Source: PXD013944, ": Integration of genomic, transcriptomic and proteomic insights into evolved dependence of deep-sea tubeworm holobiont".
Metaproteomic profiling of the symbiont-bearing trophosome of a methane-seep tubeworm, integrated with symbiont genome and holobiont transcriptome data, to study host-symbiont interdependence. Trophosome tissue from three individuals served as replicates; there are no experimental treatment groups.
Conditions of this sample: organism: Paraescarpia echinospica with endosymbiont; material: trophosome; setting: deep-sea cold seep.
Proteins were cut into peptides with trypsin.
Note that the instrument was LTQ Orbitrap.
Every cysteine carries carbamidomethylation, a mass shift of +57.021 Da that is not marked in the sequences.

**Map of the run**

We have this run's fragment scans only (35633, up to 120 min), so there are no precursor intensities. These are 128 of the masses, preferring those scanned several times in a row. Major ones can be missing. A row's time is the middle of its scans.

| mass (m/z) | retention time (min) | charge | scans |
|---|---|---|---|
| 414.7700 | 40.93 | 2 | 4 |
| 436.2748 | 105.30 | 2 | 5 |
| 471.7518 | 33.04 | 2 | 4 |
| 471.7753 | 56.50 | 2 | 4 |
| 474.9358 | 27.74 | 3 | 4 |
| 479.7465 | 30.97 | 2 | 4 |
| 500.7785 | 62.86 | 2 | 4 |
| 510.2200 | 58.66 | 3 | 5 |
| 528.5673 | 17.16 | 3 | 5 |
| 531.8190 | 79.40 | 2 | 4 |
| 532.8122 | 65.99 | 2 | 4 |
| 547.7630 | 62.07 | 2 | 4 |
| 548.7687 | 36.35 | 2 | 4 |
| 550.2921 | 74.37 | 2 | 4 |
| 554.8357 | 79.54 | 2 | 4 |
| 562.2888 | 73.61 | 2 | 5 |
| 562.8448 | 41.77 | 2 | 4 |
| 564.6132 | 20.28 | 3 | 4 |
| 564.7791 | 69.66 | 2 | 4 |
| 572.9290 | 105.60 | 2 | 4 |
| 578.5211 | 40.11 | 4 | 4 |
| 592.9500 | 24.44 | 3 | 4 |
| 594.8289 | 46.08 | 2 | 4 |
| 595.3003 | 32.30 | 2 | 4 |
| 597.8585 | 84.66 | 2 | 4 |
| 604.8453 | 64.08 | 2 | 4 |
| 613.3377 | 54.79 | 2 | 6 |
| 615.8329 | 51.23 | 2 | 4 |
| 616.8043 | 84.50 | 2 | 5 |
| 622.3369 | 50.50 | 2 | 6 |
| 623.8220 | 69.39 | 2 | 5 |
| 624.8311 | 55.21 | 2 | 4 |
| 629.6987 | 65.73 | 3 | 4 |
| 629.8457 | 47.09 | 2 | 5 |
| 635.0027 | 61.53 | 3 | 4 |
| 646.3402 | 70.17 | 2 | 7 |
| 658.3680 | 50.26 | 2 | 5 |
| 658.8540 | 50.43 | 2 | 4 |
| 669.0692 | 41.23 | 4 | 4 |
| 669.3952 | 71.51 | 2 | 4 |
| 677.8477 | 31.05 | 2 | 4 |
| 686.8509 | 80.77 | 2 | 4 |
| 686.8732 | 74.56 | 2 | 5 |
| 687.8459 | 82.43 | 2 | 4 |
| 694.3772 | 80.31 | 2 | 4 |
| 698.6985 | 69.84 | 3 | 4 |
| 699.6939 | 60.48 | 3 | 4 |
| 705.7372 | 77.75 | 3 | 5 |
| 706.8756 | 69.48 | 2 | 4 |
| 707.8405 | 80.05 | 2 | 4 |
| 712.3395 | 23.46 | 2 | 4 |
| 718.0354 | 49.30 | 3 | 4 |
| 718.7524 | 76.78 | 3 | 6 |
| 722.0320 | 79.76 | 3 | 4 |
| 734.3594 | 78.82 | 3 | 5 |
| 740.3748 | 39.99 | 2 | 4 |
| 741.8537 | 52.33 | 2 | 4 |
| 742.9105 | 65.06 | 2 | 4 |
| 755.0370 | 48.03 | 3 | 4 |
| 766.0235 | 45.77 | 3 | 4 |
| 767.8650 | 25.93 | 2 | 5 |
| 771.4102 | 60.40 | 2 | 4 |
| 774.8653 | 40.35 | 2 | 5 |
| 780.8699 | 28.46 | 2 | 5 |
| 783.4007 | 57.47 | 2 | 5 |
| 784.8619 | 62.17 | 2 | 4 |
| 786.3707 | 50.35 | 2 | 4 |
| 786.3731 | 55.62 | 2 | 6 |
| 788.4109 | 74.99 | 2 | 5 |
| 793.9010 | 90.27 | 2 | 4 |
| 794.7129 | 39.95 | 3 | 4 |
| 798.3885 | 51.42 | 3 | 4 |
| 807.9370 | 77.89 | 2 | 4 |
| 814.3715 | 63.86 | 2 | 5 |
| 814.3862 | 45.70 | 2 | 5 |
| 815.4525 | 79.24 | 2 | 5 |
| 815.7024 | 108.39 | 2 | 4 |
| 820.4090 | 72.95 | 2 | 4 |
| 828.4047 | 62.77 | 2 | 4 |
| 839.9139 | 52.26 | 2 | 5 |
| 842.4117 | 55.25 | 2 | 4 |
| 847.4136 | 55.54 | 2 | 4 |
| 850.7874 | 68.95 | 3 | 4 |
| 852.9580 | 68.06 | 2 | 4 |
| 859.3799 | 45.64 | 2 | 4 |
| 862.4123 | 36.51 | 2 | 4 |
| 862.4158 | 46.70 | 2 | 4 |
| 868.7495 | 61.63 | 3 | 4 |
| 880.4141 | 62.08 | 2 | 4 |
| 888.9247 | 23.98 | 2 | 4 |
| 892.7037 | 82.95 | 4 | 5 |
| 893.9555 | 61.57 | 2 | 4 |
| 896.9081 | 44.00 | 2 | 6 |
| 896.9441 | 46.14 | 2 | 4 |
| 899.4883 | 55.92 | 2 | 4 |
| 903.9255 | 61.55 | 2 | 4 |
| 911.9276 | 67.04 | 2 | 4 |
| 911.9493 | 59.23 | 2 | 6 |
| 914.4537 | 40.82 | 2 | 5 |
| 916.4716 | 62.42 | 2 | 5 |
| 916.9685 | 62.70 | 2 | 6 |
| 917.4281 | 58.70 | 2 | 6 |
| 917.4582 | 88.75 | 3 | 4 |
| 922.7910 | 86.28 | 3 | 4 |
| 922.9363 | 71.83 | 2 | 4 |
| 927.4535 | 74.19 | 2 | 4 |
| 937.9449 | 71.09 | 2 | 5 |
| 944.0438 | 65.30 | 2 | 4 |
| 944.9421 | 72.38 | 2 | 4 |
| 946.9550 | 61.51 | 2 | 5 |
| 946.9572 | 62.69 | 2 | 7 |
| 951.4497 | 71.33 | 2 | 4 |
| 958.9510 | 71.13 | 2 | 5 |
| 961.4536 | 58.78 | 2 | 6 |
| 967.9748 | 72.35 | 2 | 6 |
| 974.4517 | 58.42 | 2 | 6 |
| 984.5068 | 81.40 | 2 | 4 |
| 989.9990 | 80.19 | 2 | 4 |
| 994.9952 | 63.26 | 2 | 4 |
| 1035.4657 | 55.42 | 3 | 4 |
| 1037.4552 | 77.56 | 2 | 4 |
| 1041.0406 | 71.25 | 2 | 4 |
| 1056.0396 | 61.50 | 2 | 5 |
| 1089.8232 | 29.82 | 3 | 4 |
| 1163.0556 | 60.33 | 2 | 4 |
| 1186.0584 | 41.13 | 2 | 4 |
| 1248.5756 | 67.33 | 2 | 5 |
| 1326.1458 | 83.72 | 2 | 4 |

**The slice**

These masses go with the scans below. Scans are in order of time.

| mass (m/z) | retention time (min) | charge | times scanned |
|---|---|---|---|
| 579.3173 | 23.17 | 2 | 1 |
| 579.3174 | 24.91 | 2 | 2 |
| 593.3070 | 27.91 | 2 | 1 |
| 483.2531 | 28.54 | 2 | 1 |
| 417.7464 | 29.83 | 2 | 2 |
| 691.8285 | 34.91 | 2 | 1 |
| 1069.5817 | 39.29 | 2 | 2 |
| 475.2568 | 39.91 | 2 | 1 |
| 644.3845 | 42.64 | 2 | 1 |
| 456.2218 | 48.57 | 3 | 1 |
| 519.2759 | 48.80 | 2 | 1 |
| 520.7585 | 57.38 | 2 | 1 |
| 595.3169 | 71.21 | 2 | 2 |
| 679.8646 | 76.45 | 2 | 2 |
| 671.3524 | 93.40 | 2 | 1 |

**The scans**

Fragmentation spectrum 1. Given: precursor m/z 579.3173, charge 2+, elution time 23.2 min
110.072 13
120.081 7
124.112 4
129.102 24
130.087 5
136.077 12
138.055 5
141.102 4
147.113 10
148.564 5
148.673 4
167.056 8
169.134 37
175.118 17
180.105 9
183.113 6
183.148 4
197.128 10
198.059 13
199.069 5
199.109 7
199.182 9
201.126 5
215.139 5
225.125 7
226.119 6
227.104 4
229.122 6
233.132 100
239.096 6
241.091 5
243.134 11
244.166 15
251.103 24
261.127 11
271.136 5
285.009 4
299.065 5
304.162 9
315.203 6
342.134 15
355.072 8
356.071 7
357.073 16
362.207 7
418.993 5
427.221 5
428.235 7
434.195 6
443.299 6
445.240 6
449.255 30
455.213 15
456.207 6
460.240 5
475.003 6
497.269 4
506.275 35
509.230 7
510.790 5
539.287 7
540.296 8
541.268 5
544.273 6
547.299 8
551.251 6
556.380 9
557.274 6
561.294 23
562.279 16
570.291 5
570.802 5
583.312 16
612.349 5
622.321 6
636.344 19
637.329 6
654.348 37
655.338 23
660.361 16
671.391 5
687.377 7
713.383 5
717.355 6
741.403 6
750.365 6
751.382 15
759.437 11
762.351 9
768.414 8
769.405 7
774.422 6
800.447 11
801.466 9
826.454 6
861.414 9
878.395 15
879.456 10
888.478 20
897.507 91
ID: M[+15.9949]LPEDLKAPK
Reliability: 99%
Assigned peaks: y1 147.113, y2 244.166, y3 315.203, y4 443.299, y5 556.380, y7 800.447, y8 897.507, y8(2+) 449.255, b2 261.127, y1-18 129.102, y1-17 130.087, b2-64 197.128, a2 233.132, precursor-17(2+) 570.802, int(LPED) 455.213, int(PEDLK) 583.312, int(PEDLKA) 654.348

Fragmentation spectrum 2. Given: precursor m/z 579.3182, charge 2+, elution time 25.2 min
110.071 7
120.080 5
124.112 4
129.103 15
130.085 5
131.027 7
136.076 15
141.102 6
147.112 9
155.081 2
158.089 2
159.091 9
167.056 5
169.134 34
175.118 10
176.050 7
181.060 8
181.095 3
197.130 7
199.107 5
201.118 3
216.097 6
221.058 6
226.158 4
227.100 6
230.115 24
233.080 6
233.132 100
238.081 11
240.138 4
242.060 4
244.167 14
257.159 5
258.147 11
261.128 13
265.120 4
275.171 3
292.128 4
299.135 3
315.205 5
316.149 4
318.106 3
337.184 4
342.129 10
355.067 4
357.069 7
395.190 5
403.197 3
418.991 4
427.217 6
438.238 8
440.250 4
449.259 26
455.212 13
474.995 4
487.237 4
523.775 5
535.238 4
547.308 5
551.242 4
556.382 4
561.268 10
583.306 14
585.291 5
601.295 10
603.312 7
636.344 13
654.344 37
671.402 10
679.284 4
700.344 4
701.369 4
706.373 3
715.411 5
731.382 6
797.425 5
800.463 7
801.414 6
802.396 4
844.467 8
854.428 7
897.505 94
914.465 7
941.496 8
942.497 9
Same precursor as scan 1, but 2 min later. Recurring here: scan 1's b2, y1, y2, y3, y5, y7, y8 and y8(2+).
ID: M[+15.9949]LPEDLKAPK
Reliability: 99%
Assigned peaks: y1 147.112, y2 244.167, y3 315.205, y5 556.382, y6 671.402, y7 800.463, y8 897.505, y8(2+) 449.259, b2 261.128, b8 914.465, y1-18 129.103, y1-17 130.085, y2-18 226.158, y8-18(2+) 440.250, b2-64 197.130, a2 233.132, int(PED) 342.129, int(LPED) 455.212, int(PEDLK) 583.306, int(PEDLKA) 654.344

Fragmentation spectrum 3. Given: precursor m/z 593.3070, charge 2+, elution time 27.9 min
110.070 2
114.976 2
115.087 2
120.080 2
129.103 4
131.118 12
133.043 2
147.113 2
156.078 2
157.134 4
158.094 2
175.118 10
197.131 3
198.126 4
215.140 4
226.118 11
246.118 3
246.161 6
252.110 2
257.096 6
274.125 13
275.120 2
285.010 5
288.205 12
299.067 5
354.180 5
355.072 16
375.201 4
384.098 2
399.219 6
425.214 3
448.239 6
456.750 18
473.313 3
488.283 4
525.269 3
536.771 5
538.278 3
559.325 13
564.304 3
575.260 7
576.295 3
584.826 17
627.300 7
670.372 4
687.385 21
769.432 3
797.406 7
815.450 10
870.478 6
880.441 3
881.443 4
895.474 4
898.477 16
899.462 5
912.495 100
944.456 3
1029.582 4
ID: ICPQQAIEAR
Reliability: 99%
Assigned peaks: y1 175.118, y2 246.161, y3 375.201, y4 488.283, y5 559.325, y6 687.385, y7 815.450, y8 912.495, y8(2+) 456.750, y9(2+) 536.771, b2 274.125, b5 627.300, y1-17 158.094, y7-18(2+) 399.219, y8-17 895.474, y8-17(2+) 448.239, int(PQQ) 354.180, imm C(cam) 133.043

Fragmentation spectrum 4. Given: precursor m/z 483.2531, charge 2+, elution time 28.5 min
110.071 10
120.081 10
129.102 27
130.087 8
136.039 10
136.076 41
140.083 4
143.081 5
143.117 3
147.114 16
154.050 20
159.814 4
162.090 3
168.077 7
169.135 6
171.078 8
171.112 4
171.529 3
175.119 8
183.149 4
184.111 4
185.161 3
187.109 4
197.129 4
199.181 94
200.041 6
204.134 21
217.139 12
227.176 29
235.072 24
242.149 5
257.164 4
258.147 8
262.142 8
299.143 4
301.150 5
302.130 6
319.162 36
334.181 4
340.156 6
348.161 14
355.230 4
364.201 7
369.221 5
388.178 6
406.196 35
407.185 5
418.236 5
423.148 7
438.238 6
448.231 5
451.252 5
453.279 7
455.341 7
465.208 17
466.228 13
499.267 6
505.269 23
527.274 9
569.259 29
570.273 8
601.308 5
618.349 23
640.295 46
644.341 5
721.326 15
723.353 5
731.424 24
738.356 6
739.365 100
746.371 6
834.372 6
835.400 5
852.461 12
ID: SM[+15.9949]LISVDGK
Reliability: 99%
Assigned peaks: y1 147.114, y2 204.134, y3 319.162, y4 418.236, y5 505.269, y6 618.349, y7 731.424, b2 235.072, b3 348.161, y1-18 129.102, y1-17 130.087, y2-17 187.109, y3-18 301.150, y3-17 302.130, y6-17 601.308, b2-64 171.078, precursor-64(2+) 451.252
Likely also present: LIVAYSGDK/2 at m/z 483.27, with b2 227.176, y2 262.142, y4 406.196, y5 569.259, y6 640.295, y7 739.365

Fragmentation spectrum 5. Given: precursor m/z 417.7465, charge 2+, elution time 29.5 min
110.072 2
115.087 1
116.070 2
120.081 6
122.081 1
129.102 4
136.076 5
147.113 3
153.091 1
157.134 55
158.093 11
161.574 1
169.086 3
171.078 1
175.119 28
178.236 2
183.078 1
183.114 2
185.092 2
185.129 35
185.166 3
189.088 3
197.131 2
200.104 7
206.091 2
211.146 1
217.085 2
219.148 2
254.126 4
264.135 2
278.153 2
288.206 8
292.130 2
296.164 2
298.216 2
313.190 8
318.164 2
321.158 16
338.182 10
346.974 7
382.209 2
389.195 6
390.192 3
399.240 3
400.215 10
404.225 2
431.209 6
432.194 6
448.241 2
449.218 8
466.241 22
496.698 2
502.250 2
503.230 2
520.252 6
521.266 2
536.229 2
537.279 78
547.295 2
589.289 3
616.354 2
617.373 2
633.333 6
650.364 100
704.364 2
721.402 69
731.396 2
ID: LALAQYR
Reliability: 99%
Assigned peaks: y1 175.119, y2 338.182, y3 466.241, y4 537.279, y5 650.364, y6 721.402, b2 185.129, b3 298.216, y1-17 158.093, y2-17 321.158, y3-17 449.218, y4-17 520.252, y5-17 633.333, a2 157.134, int(AQ) 200.104, int(QY-28) 264.135, int(QY) 292.130, int(LAQ) 313.190, imm Y 136.076

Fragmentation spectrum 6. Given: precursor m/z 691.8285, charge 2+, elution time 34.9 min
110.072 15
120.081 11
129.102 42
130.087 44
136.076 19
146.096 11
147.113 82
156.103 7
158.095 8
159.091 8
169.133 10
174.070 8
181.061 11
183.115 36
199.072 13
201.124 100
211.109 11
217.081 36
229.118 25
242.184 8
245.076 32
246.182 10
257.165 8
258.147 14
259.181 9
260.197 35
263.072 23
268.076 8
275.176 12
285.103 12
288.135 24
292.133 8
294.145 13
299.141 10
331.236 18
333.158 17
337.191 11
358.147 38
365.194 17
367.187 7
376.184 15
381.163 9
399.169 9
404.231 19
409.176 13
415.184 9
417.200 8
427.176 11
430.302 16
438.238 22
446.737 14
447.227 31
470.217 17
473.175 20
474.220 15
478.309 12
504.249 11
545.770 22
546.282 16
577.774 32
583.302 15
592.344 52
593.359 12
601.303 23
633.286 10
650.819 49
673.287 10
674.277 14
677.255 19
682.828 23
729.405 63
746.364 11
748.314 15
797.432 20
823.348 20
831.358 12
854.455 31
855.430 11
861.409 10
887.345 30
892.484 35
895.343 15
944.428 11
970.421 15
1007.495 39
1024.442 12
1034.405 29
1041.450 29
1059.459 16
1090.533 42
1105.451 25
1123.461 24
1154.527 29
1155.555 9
ID: EVM[+15.9949]DYHNFALK
Reliability: 99%
Assigned peaks: y1 147.113, y2 260.197, y3 331.236, y4 478.309, y5 592.344, y6 729.405, y7 892.484, y7(2+) 446.737, y8 1007.495, y8(2+) 504.249, y9 1154.527, y9(2+) 577.774, b2 229.118, b9 1123.461, y1-18 129.102, y1-17 130.087, y9-64 1090.533, y9-64(2+) 545.770, b2-18 211.109, b3-18 358.147, b4-18 473.175, b7-18 887.345, b8-18 1034.405, b9-64 1059.459, b9-18 1105.451, a2 201.124, precursor-18(2+) 682.828, int(M[+15.9949]D) 263.072, int(NFA) 333.158, int(HNFA) 470.217, imm H 110.072, imm F 120.081, imm Y 136.076

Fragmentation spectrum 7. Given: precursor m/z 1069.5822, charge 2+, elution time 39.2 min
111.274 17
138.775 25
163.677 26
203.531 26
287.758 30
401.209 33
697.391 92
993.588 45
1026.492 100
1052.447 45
ID: TGLEITSVNTQPAKPPEQVK via the M+1 peak
Reliability: 60%
Assigned peaks: y6 697.391, y9 993.588, b4 401.209

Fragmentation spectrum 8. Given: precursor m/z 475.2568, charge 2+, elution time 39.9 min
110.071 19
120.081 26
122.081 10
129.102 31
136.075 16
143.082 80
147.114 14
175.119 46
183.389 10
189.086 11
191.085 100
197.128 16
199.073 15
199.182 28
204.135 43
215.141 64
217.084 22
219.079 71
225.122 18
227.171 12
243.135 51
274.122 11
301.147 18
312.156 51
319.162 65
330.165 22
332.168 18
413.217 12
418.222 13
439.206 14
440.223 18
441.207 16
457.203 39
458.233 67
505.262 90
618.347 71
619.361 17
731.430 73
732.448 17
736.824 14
Against scan 4, this peptide measures about 15.99 Da lighter. Recurring here: that scan's y1, y2, y3, y5, y6 and y7. Moved by the same mass: that scan's b2 to 219.079, b3 to 332.168.
ID: SMLISVDGK
Reliability: 99%
Assigned peaks: y1 147.114, y2 204.135, y3 319.162, y5 505.262, y6 618.347, y7 731.430, b2 219.079, b3 332.168, y1-18 129.102, a2 191.085

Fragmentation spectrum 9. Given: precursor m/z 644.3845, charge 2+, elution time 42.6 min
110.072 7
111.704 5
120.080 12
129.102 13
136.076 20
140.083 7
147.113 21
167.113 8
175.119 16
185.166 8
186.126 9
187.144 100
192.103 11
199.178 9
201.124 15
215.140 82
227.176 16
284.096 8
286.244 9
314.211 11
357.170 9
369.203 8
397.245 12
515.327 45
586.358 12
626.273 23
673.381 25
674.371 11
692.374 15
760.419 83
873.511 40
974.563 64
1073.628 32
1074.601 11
ID: TLVTLSSAPTAVK
Reliability: 99%
Assigned peaks: y1 147.113, y5 515.327, y6 586.358, y7 673.381, y8 760.419, y9 873.511, y10 974.563, y11 1073.628, b2 215.140, b3 314.211, y1-18 129.102, b4-18 397.245, a2 187.144, int(VT) 201.124

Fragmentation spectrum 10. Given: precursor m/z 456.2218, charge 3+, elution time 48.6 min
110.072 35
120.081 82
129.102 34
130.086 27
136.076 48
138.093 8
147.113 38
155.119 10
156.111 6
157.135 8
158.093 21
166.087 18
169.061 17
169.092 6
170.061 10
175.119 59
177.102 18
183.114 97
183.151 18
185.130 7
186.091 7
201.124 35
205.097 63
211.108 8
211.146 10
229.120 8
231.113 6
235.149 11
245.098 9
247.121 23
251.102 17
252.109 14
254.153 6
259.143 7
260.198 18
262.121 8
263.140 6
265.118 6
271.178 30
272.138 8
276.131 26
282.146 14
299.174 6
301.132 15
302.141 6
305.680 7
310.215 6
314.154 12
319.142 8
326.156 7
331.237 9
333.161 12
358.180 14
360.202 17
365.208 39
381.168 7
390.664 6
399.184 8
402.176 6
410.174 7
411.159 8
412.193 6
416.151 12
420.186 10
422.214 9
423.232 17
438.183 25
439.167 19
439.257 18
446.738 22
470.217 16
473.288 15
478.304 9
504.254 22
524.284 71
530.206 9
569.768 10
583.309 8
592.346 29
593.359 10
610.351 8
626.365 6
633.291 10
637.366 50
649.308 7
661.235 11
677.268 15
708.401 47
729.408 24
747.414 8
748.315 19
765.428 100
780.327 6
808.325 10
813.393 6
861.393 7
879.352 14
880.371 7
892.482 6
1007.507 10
Against scan 6, this peptide measures about 16.00 Da lighter. Recurring here: scan 6's y3, y4, y5, y6, y7, y7(2+), y8 and y8(2+). Moved by the same mass, divided by the ion's charge: scan 6's y9(2+) to 569.768.
ID: EVMDYHNFALK
Reliability: 99%
Assigned peaks: y1 147.113, y2 260.198, y3 331.237, y4 478.304, y5 592.346, y6 729.408, y6(2+) 365.208, y7 892.482, y7(2+) 446.738, y8 1007.507, y8(2+) 504.254, y9(2+) 569.768, b2 229.120, y1-18 129.102, y1-17 130.086, b2-18 211.108, a2 201.124, int(HNFA) 470.217, int(DYHN) 530.206, imm H 110.072, imm F 120.081, imm Y 136.076

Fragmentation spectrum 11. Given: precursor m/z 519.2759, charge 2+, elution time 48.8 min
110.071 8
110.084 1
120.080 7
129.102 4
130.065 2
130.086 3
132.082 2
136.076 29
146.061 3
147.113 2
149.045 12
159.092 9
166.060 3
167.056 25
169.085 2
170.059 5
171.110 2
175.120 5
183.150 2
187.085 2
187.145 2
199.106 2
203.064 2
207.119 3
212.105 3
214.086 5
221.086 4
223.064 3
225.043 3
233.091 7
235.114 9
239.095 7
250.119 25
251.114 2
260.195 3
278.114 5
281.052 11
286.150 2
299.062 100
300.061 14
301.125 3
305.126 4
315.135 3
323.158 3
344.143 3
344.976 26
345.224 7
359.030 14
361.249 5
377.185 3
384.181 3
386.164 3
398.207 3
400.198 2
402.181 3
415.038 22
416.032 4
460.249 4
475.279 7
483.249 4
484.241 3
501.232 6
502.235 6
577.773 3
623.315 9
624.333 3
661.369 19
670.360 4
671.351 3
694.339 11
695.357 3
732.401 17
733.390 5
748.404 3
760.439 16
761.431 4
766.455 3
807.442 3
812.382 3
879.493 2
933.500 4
ID: NYVWNTLK
Reliability: 75%
Assigned peaks: y1 147.113, y2 260.195, y3 361.249, y5 661.369, y6 760.439, b2 278.114, b3 377.185, y1-18 129.102, y1-17 130.086, a2 250.119, int(VWN) 400.198, int(WNT) 402.181, imm Y 136.076, imm W 159.092

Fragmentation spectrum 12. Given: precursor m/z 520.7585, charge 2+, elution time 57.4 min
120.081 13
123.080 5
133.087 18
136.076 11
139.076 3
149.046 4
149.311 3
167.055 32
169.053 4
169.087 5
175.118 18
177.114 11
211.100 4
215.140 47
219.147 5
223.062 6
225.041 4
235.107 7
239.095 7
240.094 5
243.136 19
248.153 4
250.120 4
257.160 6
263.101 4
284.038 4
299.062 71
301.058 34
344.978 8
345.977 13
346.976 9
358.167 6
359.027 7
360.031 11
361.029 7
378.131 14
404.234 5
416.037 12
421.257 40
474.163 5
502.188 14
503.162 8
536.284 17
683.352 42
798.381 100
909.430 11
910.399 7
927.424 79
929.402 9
ID: IEDFDFVR
Reliability: 99%
Assigned peaks: y1 175.118, y3 421.257, y4 536.284, y5 683.352, y6 798.381, y7 927.424, b2 243.136, b3 358.167, y2-17 257.160, y3-17 404.234, y7-17 910.399, a2 215.140, int(DF-28) 235.107, int(DF) 263.101, int(DFD) 378.131, imm F 120.081

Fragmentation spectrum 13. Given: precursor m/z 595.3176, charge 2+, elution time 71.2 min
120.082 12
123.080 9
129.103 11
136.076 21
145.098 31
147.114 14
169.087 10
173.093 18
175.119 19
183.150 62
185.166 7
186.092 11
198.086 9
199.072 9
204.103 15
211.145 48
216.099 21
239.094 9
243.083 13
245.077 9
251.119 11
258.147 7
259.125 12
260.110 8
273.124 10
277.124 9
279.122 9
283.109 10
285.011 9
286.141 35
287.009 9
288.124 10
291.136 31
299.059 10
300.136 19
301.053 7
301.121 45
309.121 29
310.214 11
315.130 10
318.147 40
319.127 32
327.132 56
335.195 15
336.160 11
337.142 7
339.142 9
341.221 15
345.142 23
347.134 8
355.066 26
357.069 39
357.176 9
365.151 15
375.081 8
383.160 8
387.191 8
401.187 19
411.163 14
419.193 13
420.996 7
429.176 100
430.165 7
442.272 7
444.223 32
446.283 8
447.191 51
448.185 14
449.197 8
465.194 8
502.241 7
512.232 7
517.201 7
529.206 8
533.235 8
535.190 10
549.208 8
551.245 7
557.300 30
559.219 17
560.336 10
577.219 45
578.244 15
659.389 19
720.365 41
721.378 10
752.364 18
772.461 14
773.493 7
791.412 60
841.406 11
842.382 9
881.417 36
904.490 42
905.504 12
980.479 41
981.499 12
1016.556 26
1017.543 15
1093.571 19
ID: DGLLAYIGPDR
Reliability: 99%
Assigned peaks: y1 175.119, y3 387.191, y4 444.223, y5 557.300, y6 720.365, y7 791.412, y8 904.490, b3 286.141, y2-17 273.124, a3 258.147, imm Y 136.076

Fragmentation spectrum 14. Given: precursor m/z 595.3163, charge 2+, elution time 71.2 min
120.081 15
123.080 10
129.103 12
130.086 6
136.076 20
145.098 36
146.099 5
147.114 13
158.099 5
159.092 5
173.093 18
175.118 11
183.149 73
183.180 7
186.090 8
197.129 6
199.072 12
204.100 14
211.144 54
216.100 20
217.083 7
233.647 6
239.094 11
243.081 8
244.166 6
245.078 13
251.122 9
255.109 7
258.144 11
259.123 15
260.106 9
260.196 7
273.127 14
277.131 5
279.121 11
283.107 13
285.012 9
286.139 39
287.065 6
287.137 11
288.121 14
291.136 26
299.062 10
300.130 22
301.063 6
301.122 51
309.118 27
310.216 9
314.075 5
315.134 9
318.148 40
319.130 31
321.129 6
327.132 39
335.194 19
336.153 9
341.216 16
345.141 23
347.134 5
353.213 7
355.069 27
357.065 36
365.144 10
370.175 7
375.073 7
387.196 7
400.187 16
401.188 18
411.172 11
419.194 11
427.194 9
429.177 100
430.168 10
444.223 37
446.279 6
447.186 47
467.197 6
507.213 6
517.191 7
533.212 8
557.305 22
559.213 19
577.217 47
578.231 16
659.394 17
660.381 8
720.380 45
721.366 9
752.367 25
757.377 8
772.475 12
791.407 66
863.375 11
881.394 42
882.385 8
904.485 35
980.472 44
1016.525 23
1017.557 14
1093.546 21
The same precursor as scan 13 and at about the same time. The peaks in common include that scan's b3, y1, y3, y4, y5, y6, y7 and y8.
ID: DGLLAYIGPDR
Reliability: 99%
Assigned peaks: y1 175.118, y3 387.196, y4 444.223, y5 557.305, y6 720.380, y7 791.407, y8 904.485, y9 1017.557, b3 286.139, y3-17 370.175, y4-17 427.194, a3 258.144, imm Y 136.076

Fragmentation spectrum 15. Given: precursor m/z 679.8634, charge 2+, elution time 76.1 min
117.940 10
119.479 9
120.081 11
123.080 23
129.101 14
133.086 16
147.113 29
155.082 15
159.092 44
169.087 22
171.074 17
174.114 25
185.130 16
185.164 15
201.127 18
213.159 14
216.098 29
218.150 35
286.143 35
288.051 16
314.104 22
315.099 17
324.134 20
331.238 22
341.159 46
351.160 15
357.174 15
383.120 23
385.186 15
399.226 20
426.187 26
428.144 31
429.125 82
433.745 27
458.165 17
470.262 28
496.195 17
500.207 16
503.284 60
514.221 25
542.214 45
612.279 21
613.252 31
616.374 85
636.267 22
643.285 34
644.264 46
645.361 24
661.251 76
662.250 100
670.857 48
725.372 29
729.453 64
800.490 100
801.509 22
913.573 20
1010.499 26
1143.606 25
ID: QSDDLAILGDLAK
Reliability: 99%
Assigned peaks: y1 147.113, y2 218.150, y3 331.238, y5 503.284, y6 616.374, y7 729.453, y8 800.490, y9 913.573, b2 216.098, y1-18 129.101, y2-17 201.127, b4-18 428.144, b4-17 429.125, b5-17 542.214, b6-17 613.252, precursor-18(2+) 670.857, int(LA) 185.130, int(LGD) 286.143, int(ILGD) 399.226

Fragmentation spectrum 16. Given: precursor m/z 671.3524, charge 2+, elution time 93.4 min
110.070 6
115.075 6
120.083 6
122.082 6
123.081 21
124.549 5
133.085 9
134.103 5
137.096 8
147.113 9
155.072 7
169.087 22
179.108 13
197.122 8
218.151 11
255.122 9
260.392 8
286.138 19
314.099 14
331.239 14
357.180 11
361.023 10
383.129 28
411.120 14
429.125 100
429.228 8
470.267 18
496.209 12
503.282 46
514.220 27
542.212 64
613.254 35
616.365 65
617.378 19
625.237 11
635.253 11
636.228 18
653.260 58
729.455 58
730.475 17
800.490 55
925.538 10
Relative to scan 15, the neutral mass is about 17.02 Da lighter. The peaks in common include that scan's y1, y2, y3, y5, y6, y7 and y8.
ID: [-17.0265]-QSDDLAILGDLAK
Reliability: 99%
Assigned peaks: y1 147.113, y2 218.151, y3 331.239, y5 503.282, y6 616.365, y7 729.455, y8 800.490, b3 314.099, b4 429.125, b5 542.212, b6 613.254, y4-17 429.228, b4-18 411.120, a5 514.220, int(LGD) 286.138, int(GDLA) 357.180

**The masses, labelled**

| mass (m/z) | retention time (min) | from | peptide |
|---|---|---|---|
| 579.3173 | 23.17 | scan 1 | M[+15.9949]LPEDLKAPK |
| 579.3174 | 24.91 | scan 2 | M[+15.9949]LPEDLKAPK |
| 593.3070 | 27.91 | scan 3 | ICPQQAIEAR |
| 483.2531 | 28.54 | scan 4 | SM[+15.9949]LISVDGK |
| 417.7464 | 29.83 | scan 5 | LALAQYR |
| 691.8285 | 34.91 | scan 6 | EVM[+15.9949]DYHNFALK |
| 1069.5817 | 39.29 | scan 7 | TGLEITSVNTQPAKPPEQVK via the M+1 peak (uncertain) |
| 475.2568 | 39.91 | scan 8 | SMLISVDGK |
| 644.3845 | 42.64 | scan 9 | TLVTLSSAPTAVK |
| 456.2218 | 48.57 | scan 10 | EVMDYHNFALK |
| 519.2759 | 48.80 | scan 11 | NYVWNTLK (uncertain) |
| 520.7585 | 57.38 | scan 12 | IEDFDFVR |
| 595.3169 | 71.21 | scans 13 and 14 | DGLLAYIGPDR |
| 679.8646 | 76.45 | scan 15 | QSDDLAILGDLAK |
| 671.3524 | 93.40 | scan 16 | [-17.0265]-QSDDLAILGDLAK |